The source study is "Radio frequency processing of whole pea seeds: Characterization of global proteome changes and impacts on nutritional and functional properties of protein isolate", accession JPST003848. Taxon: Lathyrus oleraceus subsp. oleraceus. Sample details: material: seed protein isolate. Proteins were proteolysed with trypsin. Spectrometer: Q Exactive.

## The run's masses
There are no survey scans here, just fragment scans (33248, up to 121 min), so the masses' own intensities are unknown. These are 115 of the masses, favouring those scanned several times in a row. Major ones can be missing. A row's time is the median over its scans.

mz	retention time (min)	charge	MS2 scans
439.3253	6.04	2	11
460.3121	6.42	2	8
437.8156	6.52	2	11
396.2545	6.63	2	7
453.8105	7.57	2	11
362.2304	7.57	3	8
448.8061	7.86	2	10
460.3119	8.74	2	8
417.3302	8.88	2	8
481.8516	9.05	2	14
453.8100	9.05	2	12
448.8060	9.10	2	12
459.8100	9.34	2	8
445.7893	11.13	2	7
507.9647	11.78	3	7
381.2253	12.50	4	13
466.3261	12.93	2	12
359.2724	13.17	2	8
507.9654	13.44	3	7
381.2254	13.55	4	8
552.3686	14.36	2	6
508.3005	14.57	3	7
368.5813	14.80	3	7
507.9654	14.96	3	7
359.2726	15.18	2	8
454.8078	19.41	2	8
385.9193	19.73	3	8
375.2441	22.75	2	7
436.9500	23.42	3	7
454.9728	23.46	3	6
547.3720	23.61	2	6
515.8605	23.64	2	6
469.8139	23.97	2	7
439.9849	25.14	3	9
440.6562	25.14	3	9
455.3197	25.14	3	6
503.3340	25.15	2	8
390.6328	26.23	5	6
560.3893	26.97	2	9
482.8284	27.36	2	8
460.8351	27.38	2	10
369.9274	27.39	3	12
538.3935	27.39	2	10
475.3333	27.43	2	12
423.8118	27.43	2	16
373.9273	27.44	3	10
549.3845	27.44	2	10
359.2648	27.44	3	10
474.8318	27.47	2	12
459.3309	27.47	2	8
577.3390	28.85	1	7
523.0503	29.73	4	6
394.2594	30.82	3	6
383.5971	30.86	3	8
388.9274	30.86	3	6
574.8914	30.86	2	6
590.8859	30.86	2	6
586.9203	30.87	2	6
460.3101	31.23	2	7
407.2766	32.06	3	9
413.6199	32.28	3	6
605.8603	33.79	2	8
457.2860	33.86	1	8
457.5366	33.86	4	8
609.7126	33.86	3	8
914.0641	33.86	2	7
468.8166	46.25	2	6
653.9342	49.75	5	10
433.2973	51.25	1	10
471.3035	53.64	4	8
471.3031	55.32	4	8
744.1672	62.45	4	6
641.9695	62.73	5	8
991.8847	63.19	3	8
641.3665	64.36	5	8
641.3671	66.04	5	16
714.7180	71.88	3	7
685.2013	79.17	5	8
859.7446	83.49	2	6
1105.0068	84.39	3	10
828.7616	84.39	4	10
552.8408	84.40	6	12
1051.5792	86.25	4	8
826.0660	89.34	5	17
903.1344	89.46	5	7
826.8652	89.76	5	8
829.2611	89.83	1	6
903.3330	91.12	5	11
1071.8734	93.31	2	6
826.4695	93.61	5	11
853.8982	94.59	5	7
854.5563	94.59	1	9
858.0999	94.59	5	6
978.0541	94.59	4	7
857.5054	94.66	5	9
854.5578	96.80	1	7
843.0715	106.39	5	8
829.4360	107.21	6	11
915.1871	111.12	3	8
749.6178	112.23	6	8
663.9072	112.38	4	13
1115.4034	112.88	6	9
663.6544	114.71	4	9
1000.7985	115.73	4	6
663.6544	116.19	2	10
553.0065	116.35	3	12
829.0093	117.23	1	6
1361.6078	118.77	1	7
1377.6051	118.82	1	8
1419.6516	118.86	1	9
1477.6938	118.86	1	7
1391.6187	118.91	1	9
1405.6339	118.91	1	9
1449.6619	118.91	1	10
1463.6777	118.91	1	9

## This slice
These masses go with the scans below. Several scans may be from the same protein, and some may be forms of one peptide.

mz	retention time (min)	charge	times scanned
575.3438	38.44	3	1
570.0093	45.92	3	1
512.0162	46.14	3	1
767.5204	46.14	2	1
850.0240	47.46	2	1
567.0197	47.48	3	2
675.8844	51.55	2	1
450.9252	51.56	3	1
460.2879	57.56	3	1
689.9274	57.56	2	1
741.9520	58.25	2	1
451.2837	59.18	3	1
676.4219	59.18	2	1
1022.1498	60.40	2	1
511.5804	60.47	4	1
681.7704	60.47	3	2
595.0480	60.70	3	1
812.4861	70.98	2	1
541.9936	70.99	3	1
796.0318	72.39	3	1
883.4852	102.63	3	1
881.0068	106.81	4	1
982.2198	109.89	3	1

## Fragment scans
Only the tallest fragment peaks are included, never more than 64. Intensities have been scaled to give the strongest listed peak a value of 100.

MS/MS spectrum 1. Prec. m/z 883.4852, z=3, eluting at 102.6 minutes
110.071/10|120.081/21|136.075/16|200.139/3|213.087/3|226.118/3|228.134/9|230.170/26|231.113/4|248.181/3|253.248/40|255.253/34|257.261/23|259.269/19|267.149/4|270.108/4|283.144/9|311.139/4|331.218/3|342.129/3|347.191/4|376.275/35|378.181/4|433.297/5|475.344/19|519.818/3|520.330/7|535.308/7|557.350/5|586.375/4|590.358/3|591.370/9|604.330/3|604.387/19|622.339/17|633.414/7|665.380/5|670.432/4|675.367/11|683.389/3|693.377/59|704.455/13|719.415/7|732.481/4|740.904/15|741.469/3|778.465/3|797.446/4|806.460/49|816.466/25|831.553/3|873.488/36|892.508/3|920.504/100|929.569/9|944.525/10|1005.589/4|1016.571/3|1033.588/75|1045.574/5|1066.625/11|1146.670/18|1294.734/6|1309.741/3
What each peak is: 376.275 = y1; 475.344 = y2; 604.387 = y3; 719.415 = y4; 816.466 = y5; 873.488 = y6; 944.525 = y7; 1045.574 = y8; 331.218 = b1; 535.308 = b3; 622.339 = b4; 693.377 = b5; 806.460 = b6; 920.504 = b7; 1033.588 = b8; 1146.670 = b9; 1309.741 = b10; 586.375 = y3-H2O; 604.330 = b4-H2O; 675.367 = b5-H2O; 665.380 = a5; 778.465 = a6; 892.508 = a7; 1005.589 = a8; 200.139 = int IN-CO; 213.087 = int PD; 226.118 = int AGP; 228.134 = int IN; 270.108 = int GPD; 283.144 = int YF-CO; 311.139 = int YF; 342.129 = int PDE; 120.081 = imm. F; 136.075 = imm. Y; 230.170 = whole tag
Shortlist:
  (+229.16)-TGFSAINLIYFFTAGPDEVK(+229.16): 0.99

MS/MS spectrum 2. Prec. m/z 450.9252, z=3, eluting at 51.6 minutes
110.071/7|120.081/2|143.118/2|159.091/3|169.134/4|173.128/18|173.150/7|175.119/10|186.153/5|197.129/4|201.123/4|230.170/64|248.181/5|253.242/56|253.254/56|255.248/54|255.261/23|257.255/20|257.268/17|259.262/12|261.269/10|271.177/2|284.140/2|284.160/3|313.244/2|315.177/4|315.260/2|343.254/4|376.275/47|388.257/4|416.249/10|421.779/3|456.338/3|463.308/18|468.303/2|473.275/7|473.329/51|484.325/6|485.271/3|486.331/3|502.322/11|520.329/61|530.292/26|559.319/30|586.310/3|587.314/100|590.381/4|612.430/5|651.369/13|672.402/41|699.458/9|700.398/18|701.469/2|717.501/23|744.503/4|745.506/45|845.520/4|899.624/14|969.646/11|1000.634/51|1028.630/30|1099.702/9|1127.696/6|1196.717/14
What each peak is: 376.275 = y1; 463.308 = y2; 520.329 = y3; 651.369 = y4; 416.249 = b1; 473.275 = b2; 530.292 = b3; 587.314 = b4; 700.398 = b5; 502.322 = y3-H2O; 388.257 = a1; 559.319 = a4; 672.402 = a5; 159.091 = imm. W; 230.170 = whole tag
Shortlist:
  (+229.16)-WGGGIMGSK(+229.16): 0.99

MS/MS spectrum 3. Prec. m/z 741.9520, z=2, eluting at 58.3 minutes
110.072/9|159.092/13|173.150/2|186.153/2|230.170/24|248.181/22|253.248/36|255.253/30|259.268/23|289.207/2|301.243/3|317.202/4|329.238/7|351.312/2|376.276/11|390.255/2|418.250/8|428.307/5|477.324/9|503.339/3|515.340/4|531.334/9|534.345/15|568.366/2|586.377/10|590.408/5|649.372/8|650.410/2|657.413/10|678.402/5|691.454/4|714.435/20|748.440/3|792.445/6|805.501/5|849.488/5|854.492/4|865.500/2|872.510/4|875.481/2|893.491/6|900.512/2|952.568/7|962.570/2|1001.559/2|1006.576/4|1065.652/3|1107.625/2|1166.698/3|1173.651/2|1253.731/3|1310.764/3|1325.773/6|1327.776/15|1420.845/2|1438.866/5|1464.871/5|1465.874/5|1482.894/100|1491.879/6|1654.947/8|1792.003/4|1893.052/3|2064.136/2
What each peak is: 376.276 = y1; 477.324 = y2; 590.408 = y3; 691.454 = y4; 805.501 = y5; 952.568 = y6; 1065.652 = y7; 1166.698 = y8; 317.202 = b1; 418.250 = b2; 531.334 = b3; 678.402 = b4; 792.445 = b5; 893.491 = b6; 1006.576 = b7; 1107.625 = b8; 875.481 = b6-H2O; 289.207 = a1; 390.255 = a2; 503.339 = a3; 650.410 = a4; 865.500 = a6; 1482.894 = p; 230.170 = whole tag
Shortlist:
  (+229.16)-STLFNTLTK(+229.16): 0.99

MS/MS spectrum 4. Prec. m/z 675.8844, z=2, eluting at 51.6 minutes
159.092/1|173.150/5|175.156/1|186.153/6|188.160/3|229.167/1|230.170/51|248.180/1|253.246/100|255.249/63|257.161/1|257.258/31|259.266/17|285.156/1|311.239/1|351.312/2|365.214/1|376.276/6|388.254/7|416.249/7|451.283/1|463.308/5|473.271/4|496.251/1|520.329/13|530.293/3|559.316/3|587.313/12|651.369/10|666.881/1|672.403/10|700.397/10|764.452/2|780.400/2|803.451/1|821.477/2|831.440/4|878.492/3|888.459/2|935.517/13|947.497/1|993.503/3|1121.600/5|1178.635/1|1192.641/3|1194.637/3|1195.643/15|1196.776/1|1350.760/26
Same neutral mass as scan 2, at another charge and at about the same time. The peaks in common include scan 2's b2, b3, b4, b5, y1, y2, y3 and y4.
What each peak is: 376.276 = y1; 463.308 = y2; 520.329 = y3; 651.369 = y4; 764.452 = y5; 821.477 = y6; 878.492 = y7; 935.517 = y8; 416.249 = b1; 473.271 = b2; 530.293 = b3; 587.313 = b4; 700.397 = b5; 831.440 = b6; 888.459 = b7; 388.254 = a1; 559.316 = a4; 672.403 = a5; 666.881 = p-H2O^2; 1350.760 = p; 285.156 = int GGGI; 159.092 = imm. W; 230.170 = whole tag
Shortlist:
  (+229.16)-WGGGIMGSK(+229.16): 0.99

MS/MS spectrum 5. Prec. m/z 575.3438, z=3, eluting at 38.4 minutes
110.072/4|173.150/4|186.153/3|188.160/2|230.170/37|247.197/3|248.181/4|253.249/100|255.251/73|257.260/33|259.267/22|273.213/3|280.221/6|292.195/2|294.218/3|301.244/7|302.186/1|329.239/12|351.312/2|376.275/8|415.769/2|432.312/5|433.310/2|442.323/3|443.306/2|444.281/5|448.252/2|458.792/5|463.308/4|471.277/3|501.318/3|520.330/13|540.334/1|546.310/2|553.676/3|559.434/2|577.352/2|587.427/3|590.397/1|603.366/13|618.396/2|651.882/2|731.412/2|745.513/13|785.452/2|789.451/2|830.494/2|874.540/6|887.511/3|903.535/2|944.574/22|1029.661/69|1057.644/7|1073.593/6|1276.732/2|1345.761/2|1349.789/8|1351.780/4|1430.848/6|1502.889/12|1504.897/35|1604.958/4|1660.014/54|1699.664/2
Relative to scan 4, this peptide measures about 373.26 Da heavier. Recurring here: that scan's y1, y2 and y3.
What each peak is: 376.275 = y1; 463.308 = y2; 520.330 = y3; 587.427 = b1; 294.218 = b1^2; 415.769 = b3^2; 444.281 = b4^2; 944.574 = b5; 603.366 = y4-CH4SO; 830.494 = y7-CH4SO; 887.511 = y8-CH4SO; 1073.593 = y9-CH4SO; 559.434 = a1; 745.513 = a2; 230.170 = whole tag
Shortlist:
  (+229.16)-K(+229.16)WGGGIM(+15.99)GSK(+229.16): 0.90

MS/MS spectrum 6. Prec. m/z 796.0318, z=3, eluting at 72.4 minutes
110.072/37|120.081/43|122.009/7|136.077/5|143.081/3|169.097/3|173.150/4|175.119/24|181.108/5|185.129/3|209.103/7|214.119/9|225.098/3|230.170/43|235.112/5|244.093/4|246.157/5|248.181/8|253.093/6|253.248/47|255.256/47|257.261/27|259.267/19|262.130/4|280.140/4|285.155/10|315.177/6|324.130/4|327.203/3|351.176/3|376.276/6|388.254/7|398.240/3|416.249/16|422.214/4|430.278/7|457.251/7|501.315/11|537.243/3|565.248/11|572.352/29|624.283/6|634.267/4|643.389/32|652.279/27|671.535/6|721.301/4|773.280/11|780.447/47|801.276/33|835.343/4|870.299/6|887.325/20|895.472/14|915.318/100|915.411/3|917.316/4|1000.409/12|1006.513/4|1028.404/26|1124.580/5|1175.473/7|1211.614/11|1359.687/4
What each peak is: 175.119 = y1; 246.157 = y2; 430.278 = y4; 501.315 = y5; 572.352 = y6; 643.389 = y7; 780.447 = y8; 895.472 = y9; 1124.580 = y11; 1211.614 = y12; 416.249 = b1; 565.248 = b2; 652.279 = b3; 801.276 = b4; 915.318 = b5; 1028.404 = b6; 1175.473 = b7; 1006.513 = y10-NH3; 634.267 = b3-H2O; 388.254 = a1; 624.283 = a3; 773.280 = a4; 887.325 = a5; 1000.409 = a6; 143.081 = int AA; 181.108 = int HA-CO; 185.129 = int AI; 209.103 = int HA; 214.119 = int AAA; 225.098 = int DH-CO; 244.093 = int QD; 253.093 = int DH; 280.140 = int HAA; 285.155 = int AAAA; 324.130 = int DHA; 327.203 = int AAAI; 351.176 = int HAAA; 110.072 = imm. H; 120.081 = imm. F; 230.170 = whole tag
Shortlist:
  [+229.1629]-WC[+45.9877]SC[+45.9877]NIFSTQDHAAAAIAR: 0.90

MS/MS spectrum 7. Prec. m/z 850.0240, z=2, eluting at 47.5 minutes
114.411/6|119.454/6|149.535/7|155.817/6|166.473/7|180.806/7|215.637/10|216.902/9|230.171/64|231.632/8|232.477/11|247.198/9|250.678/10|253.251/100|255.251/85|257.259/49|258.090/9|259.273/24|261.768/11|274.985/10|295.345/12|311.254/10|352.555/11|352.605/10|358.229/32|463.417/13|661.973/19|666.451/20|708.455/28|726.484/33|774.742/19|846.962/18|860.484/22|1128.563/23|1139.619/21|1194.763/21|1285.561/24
What each peak is: 726.484 = y4; 1194.763 = y10; 358.229 = b1; 860.484 = b7; 230.171 = whole tag
Shortlist:
  (+229.16)-QFGIGGALPPK(+229.16)R: 0.90

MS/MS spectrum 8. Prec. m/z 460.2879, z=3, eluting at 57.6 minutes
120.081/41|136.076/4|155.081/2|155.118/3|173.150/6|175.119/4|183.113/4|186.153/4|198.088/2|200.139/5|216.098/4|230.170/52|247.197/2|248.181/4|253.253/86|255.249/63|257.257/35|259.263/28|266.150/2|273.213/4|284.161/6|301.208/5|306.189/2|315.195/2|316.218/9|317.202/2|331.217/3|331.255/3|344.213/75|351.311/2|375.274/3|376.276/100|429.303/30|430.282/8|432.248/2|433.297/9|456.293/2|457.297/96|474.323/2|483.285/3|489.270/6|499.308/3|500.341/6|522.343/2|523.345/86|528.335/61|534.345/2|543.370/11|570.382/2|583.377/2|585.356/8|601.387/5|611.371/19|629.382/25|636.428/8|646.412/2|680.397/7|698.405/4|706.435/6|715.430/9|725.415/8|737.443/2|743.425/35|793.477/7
What each peak is: 376.276 = y1; 523.345 = y2; 636.428 = y3; 344.213 = b1; 457.297 = b2; 528.335 = b3; 629.382 = b4; 743.425 = b5; 611.371 = b4-H2O; 725.415 = b5-H2O; 316.218 = a1; 429.303 = a2; 500.341 = a3; 601.387 = a4; 715.430 = a5; 198.088 = int TN-H2O; 216.098 = int TN; 120.081 = imm. F; 230.170 = whole tag
Shortlist:
  (+229.16)-NLATNLFK(+229.16): 0.99

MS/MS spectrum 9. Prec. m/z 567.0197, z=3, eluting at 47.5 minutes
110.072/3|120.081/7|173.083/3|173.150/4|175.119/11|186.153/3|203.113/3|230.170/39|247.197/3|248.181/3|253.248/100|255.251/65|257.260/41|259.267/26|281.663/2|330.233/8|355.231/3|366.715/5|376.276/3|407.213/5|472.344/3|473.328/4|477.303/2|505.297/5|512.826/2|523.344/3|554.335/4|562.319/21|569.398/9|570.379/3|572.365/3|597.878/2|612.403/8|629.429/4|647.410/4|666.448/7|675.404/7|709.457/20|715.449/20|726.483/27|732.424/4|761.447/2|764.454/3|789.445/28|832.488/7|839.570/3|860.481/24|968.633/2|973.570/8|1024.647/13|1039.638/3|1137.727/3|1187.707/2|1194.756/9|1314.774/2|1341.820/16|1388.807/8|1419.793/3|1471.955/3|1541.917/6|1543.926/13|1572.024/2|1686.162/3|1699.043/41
The same neutral mass as scan 7, at another charge and at about the same time. The peaks in common include scan 7's b7, y4 and y10.
What each peak is: 175.119 = y1; 629.429 = y3; 726.483 = y4; 839.570 = y5; 1024.647 = y8; 512.826 = y8^2; 1137.727 = y9; 1194.756 = y10; 597.878 = y10^2; 1341.820 = y11; 505.297 = b2; 562.319 = b3; 675.404 = b4; 732.424 = b5; 789.445 = b6; 860.481 = b7; 973.570 = b8; 612.403 = y3-NH3; 709.457 = y4-NH3; 355.231 = y4-NH3^2; 330.233 = a1; 477.303 = a2; 647.410 = a4; 761.447 = a6; 832.488 = a7; 1699.043 = p; 120.081 = imm. F; 230.170 = whole tag
Shortlist:
  (+229.16)-QFGIGGALPPK(+229.16)R: 0.99

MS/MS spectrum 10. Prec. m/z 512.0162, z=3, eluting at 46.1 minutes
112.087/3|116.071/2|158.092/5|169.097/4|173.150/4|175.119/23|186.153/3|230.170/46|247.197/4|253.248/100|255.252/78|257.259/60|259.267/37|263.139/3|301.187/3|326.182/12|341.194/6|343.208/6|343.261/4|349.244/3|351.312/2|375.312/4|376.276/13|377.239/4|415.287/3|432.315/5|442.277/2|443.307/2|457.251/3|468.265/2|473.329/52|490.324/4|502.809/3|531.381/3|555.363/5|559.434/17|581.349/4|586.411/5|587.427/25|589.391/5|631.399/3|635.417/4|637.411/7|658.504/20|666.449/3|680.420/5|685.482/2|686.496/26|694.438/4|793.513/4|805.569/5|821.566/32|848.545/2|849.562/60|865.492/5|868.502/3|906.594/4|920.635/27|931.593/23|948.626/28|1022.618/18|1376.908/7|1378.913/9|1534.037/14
What each peak is: 376.276 = y1; 473.329 = y2; 586.411 = y3; 685.482 = y4; 848.545 = y5; 587.427 = b1; 686.496 = b2; 849.562 = b3; 948.626 = b4; 931.593 = b4-NH3; 559.434 = a1; 658.504 = a2; 821.566 = a3; 920.635 = a4; 1534.037 = p; 230.170 = whole tag
Shortlist:
  (+229.16)-K(+229.16)VYVLPK(+229.16): 0.99

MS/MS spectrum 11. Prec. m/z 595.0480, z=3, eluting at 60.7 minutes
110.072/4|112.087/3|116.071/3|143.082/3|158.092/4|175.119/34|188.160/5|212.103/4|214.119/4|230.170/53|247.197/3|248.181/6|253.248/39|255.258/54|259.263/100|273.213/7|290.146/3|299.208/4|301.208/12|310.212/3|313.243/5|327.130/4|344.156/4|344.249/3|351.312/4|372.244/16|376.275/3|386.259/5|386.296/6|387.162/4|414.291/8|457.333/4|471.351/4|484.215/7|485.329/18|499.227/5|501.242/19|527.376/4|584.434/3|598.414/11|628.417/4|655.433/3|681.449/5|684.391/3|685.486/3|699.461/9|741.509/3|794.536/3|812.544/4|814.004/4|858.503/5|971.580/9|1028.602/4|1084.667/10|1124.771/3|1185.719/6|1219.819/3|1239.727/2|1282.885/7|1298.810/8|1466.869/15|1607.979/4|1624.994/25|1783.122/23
What each peak is: 175.119 = y1; 301.208 = b1; 414.291 = b2; 1298.810 = b8; 158.092 = y1-NH3; 273.213 = a1; 386.296 = a2; 112.087 = imm. R-NH3; 230.170 = whole tag
Shortlist:
  (+229.16)-ALPPK(+229.16)YLGLPVR as its M+1 isotope: 0.25

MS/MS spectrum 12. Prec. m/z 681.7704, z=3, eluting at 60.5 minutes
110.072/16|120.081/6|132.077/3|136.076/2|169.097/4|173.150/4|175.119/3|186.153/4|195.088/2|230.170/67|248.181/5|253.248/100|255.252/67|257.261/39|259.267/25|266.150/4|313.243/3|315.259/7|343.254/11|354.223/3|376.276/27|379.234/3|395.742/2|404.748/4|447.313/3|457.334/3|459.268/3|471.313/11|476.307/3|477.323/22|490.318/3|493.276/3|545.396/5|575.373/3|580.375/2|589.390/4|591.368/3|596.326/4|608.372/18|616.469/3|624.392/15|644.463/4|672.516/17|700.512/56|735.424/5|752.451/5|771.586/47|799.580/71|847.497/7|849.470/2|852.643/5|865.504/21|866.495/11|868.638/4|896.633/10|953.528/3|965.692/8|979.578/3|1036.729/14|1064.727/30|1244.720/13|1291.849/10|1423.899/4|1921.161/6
What each peak is: 376.276 = y1; 477.323 = y2; 624.392 = y3; 752.451 = y4; 866.495 = y5; 979.578 = y6; 1244.720 = y9; 343.254 = b1; 700.512 = b2; 799.580 = b3; 896.633 = b4; 1064.727 = b6; 1291.849 = b8; 735.424 = y4-NH3; 849.470 = y5-NH3; 315.259 = a1; 672.516 = a2; 771.586 = a3; 868.638 = a4; 1036.729 = a6; 169.097 = int PA; 266.150 = int PPA; 379.234 = int PPAL; 457.334 = int K(+229.16)V; 493.276 = int PPALN; 120.081 = imm. F; 230.170 = whole tag
Shortlist:
  (+229.16)-LK(+229.16)VPPALNQFTK(+229.16): 0.99

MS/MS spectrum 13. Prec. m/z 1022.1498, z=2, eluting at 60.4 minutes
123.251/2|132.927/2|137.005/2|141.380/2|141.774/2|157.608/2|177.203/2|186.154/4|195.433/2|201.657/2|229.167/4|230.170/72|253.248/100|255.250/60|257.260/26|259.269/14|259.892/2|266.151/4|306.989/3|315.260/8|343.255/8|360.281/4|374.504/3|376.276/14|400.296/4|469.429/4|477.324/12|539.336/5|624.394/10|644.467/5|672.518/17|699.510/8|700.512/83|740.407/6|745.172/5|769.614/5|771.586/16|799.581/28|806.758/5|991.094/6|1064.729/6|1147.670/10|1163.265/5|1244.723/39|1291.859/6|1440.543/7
The same neutral mass as scan 12, at another charge and at about the same time. Shared peaks include that scan's b2, b3, b6, b8, y1, y2, y3 and y9.
What each peak is: 376.276 = y1; 477.324 = y2; 624.394 = y3; 1147.670 = y8; 1244.723 = y9; 343.255 = b1; 700.512 = b2; 799.581 = b3; 1064.729 = b6; 1291.859 = b8; 315.260 = a1; 672.518 = a2; 771.586 = a3; 266.151 = int PPA; 230.170 = whole tag
Shortlist:
  (+229.16)-LK(+229.16)VPPALNQFTK(+229.16): 0.99

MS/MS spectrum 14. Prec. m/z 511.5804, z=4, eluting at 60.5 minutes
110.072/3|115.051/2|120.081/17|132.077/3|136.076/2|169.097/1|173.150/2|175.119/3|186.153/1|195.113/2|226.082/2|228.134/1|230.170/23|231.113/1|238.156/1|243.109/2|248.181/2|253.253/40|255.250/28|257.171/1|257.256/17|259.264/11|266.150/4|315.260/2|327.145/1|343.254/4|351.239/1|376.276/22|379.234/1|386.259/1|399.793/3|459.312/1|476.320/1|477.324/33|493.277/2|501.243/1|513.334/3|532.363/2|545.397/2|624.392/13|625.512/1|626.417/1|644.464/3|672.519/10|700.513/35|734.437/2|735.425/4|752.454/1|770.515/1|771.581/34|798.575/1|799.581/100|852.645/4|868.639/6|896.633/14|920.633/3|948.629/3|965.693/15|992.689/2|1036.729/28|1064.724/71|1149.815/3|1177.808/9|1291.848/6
Same neutral mass as scan 12, in a different charge state and at about the same time. Recurring here: scan 12's b3, b4, b6, b8, y1, y2, y3 and y4.
What each peak is: 376.276 = y1; 477.324 = y2; 624.392 = y3; 752.454 = y4; 343.254 = b1; 700.513 = b2; 799.581 = b3; 896.633 = b4; 1064.724 = b6; 1177.808 = b7; 1291.848 = b8; 459.312 = y2-H2O; 734.437 = y4-H2O; 735.425 = y4-NH3; 315.260 = a1; 672.519 = a2; 771.581 = a3; 868.639 = a4; 1036.729 = a6; 1149.815 = a7; 169.097 = int PA; 195.113 = int PP; 228.134 = int LN; 243.109 = int NQ; 266.150 = int PPA; 379.234 = int PPAL; 493.277 = int PPALN; 120.081 = imm. F; 230.170 = whole tag
Shortlist:
  (+229.16)-LK(+229.16)VPPALNQFTK(+229.16): 0.99

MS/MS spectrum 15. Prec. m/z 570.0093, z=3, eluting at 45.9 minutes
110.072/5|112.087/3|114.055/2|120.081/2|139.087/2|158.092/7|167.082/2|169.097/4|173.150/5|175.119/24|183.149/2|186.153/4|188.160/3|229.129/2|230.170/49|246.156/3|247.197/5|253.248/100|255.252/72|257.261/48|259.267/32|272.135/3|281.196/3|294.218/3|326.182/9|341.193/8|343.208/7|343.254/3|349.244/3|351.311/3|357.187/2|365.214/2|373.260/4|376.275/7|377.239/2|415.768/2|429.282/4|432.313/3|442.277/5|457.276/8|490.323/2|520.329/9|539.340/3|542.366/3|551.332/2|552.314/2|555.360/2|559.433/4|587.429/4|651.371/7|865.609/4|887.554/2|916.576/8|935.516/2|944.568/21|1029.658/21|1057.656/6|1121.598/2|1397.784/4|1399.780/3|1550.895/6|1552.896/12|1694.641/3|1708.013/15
Against scan 5, this peptide measures about 16.00 Da lighter. Recurring here: that scan's b1, b1^2, b3^2, b5, y1 and y3.
What each peak is: 376.275 = y1; 520.329 = y3; 651.371 = y4; 935.516 = y8; 1121.598 = y9; 587.429 = b1; 294.218 = b1^2; 415.768 = b3^2; 887.554 = b4; 944.568 = b5; 1057.656 = b6; 559.433 = a1; 916.576 = a5; 1029.658 = a6; 1708.013 = p; 230.170 = whole tag
Shortlist:
  (+229.16)-K(+229.16)WGGGIMGSK(+229.16): 0.90

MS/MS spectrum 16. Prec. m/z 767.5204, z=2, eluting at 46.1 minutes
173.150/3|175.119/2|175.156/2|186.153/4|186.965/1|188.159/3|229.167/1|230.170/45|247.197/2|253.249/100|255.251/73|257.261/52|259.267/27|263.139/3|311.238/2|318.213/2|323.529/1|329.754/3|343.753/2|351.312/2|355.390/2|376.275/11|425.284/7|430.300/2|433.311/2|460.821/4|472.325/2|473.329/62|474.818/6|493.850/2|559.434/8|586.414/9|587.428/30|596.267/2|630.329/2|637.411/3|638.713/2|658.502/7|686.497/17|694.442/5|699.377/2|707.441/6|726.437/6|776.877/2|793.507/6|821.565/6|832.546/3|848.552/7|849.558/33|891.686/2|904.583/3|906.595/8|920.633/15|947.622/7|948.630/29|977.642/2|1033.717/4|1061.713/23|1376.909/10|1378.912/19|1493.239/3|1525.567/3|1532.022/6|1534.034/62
The same neutral mass as scan 10, at another charge and at about the same time. Shared peaks include scan 10's b1, b2, b3, b4, y1, y2, y3 and y5.
What each peak is: 376.275 = y1; 473.329 = y2; 586.414 = y3; 848.552 = y5; 587.428 = b1; 686.497 = b2; 849.558 = b3; 948.630 = b4; 474.818 = b4^2; 1061.713 = b5; 559.434 = a1; 658.502 = a2; 821.565 = a3; 920.633 = a4; 1033.717 = a5; 1534.034 = p; 230.170 = whole tag
Shortlist:
  (+229.16)-K(+229.16)VYVLPK(+229.16): 0.99

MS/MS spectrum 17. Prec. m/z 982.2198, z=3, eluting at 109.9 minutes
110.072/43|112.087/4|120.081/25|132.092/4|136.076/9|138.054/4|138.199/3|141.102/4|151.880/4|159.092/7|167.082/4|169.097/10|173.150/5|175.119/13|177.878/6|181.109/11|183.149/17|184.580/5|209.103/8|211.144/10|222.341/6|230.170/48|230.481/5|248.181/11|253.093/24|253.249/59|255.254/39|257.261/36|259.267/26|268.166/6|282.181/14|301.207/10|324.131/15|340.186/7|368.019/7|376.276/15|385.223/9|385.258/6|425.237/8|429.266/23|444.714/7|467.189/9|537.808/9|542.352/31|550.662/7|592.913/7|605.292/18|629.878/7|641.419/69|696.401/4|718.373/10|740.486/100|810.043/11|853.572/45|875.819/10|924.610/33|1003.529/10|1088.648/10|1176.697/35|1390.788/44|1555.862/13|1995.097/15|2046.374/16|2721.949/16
What each peak is: 175.119 = y1; 605.292 = y5; 718.373 = y6; 1003.529 = y8; 301.207 = b1; 429.266 = b2; 542.352 = b3; 641.419 = b4; 740.486 = b5; 853.572 = b6; 924.610 = b7; 1176.697 = b9; 1390.788 = b11; 629.878 = b10-NH3^2; 141.102 = int PA-CO; 169.097 = int PA; 181.109 = int AH-CO; 183.149 = int PI-CO; 209.103 = int AH; 211.144 = int PI; 253.093 = int HD; 282.181 = int LPA; 324.131 = int AHD; 340.186 = int PIE; 385.223 = int VVW; 425.237 = int VDPI; 467.189 = int HDVD; 110.072 = imm. H; 112.087 = imm. R-NH3; 159.092 = imm. W; 230.170 = whole tag
Shortlist:
  [+229.1629]-AQLVVIAHDVDPIELVVWLPALC[+45.9877]R: 0.90

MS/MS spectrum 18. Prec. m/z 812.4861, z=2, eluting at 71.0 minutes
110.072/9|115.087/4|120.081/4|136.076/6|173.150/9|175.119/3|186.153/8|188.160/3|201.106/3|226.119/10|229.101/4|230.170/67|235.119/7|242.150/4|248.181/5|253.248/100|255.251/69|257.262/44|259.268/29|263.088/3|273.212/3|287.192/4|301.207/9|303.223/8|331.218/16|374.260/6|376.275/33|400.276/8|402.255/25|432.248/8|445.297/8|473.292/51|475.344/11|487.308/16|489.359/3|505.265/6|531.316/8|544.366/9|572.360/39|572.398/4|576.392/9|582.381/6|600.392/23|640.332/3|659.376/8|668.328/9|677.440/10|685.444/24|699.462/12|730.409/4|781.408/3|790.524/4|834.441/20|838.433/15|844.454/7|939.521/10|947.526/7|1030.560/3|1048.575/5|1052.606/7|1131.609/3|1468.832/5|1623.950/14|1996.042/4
What each peak is: 376.275 = y1; 475.344 = y2; 576.392 = y3; 677.440 = y4; 790.524 = y5; 939.521 = y6; 1052.606 = y7; 331.218 = b1; 402.255 = b2; 473.292 = b3; 572.360 = b4; 685.444 = b5; 834.441 = b6; 947.526 = b7; 1048.575 = b8; 1030.560 = b8-H2O; 1131.609 = b9-H2O; 303.223 = a1; 374.260 = a2; 445.297 = a3; 544.366 = a4; 1623.950 = p; 242.150 = int AAV; 230.170 = whole tag
Shortlist:
  [+229.1629]-TAAVLC[+45.9877]LTTVK[+229.1629]: 0.90

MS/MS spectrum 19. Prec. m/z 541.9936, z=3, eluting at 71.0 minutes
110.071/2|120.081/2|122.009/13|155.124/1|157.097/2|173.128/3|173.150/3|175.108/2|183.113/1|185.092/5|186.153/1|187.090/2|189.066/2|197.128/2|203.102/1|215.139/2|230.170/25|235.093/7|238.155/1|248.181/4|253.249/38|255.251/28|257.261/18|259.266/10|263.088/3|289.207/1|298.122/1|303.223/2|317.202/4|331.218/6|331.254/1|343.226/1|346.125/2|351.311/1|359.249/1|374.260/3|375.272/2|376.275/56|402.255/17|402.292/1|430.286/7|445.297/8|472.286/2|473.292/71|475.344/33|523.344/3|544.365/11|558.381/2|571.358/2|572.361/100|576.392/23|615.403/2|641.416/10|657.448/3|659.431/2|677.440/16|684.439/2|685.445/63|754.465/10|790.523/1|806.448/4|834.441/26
The same neutral mass as scan 18, at another charge and at about the same time. The peaks in common include that scan's b4, b5, b6, y1, y2, y3, y4 and y5.
What each peak is: 376.275 = y1; 475.344 = y2; 576.392 = y3; 677.440 = y4; 790.523 = y5; 331.218 = b1; 402.255 = b2; 473.292 = b3; 572.361 = b4; 685.445 = b5; 834.441 = b6; 359.249 = y1-NH3; 558.381 = y3-H2O; 659.431 = y4-H2O; 303.223 = a1; 374.260 = a2; 445.297 = a3; 544.365 = a4; 657.448 = a5; 806.448 = a6; 175.108 = int TT-CO; 185.092 = int TT-H2O; 197.128 = int LT-H2O; 203.102 = int TT; 215.139 = int LT; 235.093 = int LC[+45.9877]-CO; 263.088 = int LC[+45.9877]; 230.170 = whole tag
Shortlist:
  [+229.1629]-TAAVLC[+45.9877]LTTVK[+229.1629]: 0.90

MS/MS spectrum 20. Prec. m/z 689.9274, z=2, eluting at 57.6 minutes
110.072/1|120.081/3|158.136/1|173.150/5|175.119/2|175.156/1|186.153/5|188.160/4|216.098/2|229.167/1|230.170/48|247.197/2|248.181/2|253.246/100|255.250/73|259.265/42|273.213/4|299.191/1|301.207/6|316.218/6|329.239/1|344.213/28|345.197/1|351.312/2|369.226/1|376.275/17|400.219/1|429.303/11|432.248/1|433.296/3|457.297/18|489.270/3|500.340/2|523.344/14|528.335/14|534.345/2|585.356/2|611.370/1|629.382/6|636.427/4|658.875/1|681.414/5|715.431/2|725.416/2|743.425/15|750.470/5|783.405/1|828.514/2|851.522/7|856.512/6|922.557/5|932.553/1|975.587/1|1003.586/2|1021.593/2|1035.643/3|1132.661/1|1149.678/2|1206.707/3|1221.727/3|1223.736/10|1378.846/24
Same neutral mass as scan 8, at another charge and at about the same time. Shared peaks include that scan's b1, b2, b3, b4, b5, y1, y2 and y3.
What each peak is: 376.275 = y1; 523.344 = y2; 636.427 = y3; 750.470 = y4; 851.522 = y5; 922.557 = y6; 1035.643 = y7; 344.213 = b1; 457.297 = b2; 528.335 = b3; 629.382 = b4; 743.425 = b5; 856.512 = b6; 1003.586 = b7; 611.370 = b4-H2O; 725.416 = b5-H2O; 316.218 = a1; 429.303 = a2; 500.340 = a3; 715.431 = a5; 828.514 = a6; 975.587 = a7; 681.414 = p-NH3^2; 1378.846 = p; 400.219 = int LATN; 120.081 = imm. F; 230.170 = whole tag
Shortlist:
  (+229.16)-NLATNLFK(+229.16): 0.99

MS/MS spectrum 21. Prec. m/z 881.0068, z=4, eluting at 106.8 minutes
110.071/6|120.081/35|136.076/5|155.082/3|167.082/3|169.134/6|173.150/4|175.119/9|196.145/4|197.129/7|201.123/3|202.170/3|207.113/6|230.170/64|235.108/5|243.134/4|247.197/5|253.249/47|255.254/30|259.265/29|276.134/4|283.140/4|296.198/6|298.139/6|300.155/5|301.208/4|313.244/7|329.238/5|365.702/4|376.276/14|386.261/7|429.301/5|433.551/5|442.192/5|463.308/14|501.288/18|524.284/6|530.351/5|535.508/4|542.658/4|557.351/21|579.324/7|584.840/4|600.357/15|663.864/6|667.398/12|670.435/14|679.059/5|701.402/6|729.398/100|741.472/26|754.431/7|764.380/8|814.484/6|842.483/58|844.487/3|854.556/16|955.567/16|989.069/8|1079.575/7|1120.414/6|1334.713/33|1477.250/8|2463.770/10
What each peak is: 175.119 = y1; 1334.713 = y11; 989.069 = y15^2; 301.208 = b1; 501.288 = b3; 600.357 = b4; 729.398 = b5; 842.483 = b6; 955.567 = b7; 701.402 = a5; 814.484 = a6; 296.198 = int PVV; 300.155 = int AEV; 530.351 = int TAK(+229.16); 120.081 = imm. F; 136.076 = imm. Y; 230.170 = whole tag
Shortlist:
  (+229.16)-AAEVEILNSFQLLTAK(+229.16)PVVYLINMTER: 0.90

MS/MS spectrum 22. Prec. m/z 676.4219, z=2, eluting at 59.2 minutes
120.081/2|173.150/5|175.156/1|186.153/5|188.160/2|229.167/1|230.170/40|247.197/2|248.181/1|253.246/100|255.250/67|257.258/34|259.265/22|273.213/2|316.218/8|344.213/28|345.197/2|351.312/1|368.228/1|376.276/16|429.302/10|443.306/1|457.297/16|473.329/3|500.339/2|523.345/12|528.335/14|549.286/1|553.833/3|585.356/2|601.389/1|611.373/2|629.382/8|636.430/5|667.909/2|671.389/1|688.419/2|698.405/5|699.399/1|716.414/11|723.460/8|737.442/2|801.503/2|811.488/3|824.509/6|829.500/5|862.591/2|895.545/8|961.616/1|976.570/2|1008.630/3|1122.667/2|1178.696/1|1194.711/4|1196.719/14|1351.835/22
What each peak is: 376.276 = y1; 523.345 = y2; 636.430 = y3; 723.460 = y4; 824.509 = y5; 895.545 = y6; 1008.630 = y7; 344.213 = b1; 457.297 = b2; 528.335 = b3; 629.382 = b4; 716.414 = b5; 829.500 = b6; 976.570 = b7; 611.373 = b4-H2O; 698.405 = b5-H2O; 811.488 = b6-H2O; 316.218 = a1; 429.302 = a2; 500.339 = a3; 601.389 = a4; 688.419 = a5; 801.503 = a6; 667.909 = p-NH3^2; 1351.835 = p; 120.081 = imm. F; 230.170 = whole tag
Shortlist:
  (+229.16)-NLATSLFK(+229.16): 0.99

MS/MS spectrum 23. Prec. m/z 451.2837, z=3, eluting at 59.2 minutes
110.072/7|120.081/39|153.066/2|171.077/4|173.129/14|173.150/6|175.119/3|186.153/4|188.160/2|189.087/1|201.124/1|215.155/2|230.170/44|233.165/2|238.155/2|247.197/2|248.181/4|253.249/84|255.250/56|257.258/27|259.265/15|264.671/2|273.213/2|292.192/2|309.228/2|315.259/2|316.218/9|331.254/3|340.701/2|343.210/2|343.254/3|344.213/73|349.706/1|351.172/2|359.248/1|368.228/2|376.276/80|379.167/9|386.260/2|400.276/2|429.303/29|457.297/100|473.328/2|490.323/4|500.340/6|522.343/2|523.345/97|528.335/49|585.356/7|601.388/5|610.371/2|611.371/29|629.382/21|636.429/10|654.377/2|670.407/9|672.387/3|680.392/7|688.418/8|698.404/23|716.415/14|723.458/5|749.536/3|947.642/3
The same neutral mass as scan 22, in a different charge state and at about the same time. Shared peaks include scan 22's b2, b3, b4, b5, y1, y2, y3 and y4.
What each peak is: 376.276 = y1; 523.345 = y2; 636.429 = y3; 723.458 = y4; 344.213 = b1; 457.297 = b2; 528.335 = b3; 629.382 = b4; 716.415 = b5; 359.248 = y1-NH3; 611.371 = b4-H2O; 698.404 = b5-H2O; 316.218 = a1; 429.303 = a2; 500.340 = a3; 601.388 = a4; 688.418 = a5; 171.077 = int TS-H2O; 173.129 = int SL-CO; 189.087 = int TS; 201.124 = int SL; 120.081 = imm. F; 230.170 = whole tag
Shortlist:
  (+229.16)-NLATSLFK(+229.16): 0.99

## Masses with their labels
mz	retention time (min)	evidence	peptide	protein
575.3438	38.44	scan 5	(+229.16)-K(+229.16)WGGGIM(+15.99)GSK(+229.16)	60S ribosomal protein L7a (A0A9D4VQZ9)
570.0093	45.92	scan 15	(+229.16)-K(+229.16)WGGGIMGSK(+229.16)	60S ribosomal protein L7a (A0A9D4VQZ9)
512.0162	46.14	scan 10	(+229.16)-K(+229.16)VYVLPK(+229.16)	Adenosylhomocysteinase (A0A9D4WQ43)
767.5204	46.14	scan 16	(+229.16)-K(+229.16)VYVLPK(+229.16)	Adenosylhomocysteinase (A0A9D4WQ43)
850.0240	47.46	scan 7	(+229.16)-QFGIGGALPPK(+229.16)R	60S ribosomal protein L7a (A0A9D4VQZ9)
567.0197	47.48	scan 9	(+229.16)-QFGIGGALPPK(+229.16)R	60S ribosomal protein L7a (A0A9D4VQZ9)
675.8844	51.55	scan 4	(+229.16)-WGGGIMGSK(+229.16)	60S ribosomal protein L7a (A0A9D4VQZ9)
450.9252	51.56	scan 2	(+229.16)-WGGGIMGSK(+229.16)	60S ribosomal protein L7a (A0A9D4VQZ9)
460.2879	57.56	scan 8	(+229.16)-NLATNLFK(+229.16)	a variant or close relative of 60S ribosomal protein L7a (A0A9D4VQZ9)
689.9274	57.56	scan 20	(+229.16)-NLATNLFK(+229.16)	a variant or close relative of 60S ribosomal protein L7a (A0A9D4VQZ9)
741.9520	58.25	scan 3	(+229.16)-STLFNTLTK(+229.16)	Obg-like ATPase 1 (A0A9D5BN33)
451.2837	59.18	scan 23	(+229.16)-NLATSLFK(+229.16)	60S ribosomal protein L7a (A0A9D4VQZ9)
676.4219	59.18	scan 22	(+229.16)-NLATSLFK(+229.16)	60S ribosomal protein L7a (A0A9D4VQZ9)
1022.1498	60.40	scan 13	(+229.16)-LK(+229.16)VPPALNQFTK(+229.16)	60S ribosomal protein L7a (A0A9D4VQZ9)
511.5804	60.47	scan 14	(+229.16)-LK(+229.16)VPPALNQFTK(+229.16)	60S ribosomal protein L7a (A0A9D4VQZ9)
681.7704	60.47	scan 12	(+229.16)-LK(+229.16)VPPALNQFTK(+229.16)	60S ribosomal protein L7a (A0A9D4VQZ9)
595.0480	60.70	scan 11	(+229.16)-ALPPK(+229.16)YLGLPVR as its M+1 isotope (only a guess)	60S ribosomal protein L7a (A0A9D4VQZ9), if the peptide is right
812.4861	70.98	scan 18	[+229.1629]-TAAVLC[+45.9877]LTTVK[+229.1629]	60S ribosomal protein L7a (A0A9D4VQZ9)
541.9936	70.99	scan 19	[+229.1629]-TAAVLC[+45.9877]LTTVK[+229.1629]	60S ribosomal protein L7a (A0A9D4VQZ9)
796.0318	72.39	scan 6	[+229.1629]-WC[+45.9877]SC[+45.9877]NIFSTQDHAAAAIAR	Adenosylhomocysteinase (A0A9D4WQ43)
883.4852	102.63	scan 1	(+229.16)-TGFSAINLIYFFTAGPDEVK(+229.16)	Obg-like ATPase 1 (A0A9D5BN33)
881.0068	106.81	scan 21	(+229.16)-AAEVEILNSFQLLTAK(+229.16)PVVYLINMTER	Obg-like ATPase 1 (A0A9D5BN33)
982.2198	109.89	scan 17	[+229.1629]-AQLVVIAHDVDPIELVVWLPALC[+45.9877]R	60S ribosomal protein L7a (A0A9D4VQZ9)

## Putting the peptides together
- Scans 1, 3 and 21: 3 peptides of Obg-like ATPase 1 (KIW84_014590, A0A9D5BN33). These scans cover residues 38-46, 208-234 and 297-316 of its 394 residues.
- Scans 2, 4, 5, 7, 8, 9, 12, 13, 14, 15, 17, 18, 19, 20, 22 and 23: 8 peptides of 60S ribosomal protein L7a (KIW84_073987, A0A9D4VQZ9) or of its close relatives. Scan 11 may belong here too.
- Scans 6, 10 and 16: 2 peptides of Adenosylhomocysteinase (KIW84_052966, A0A9D4WQ43). These scans cover residues 83-101 and 435-441 of its 485 residues.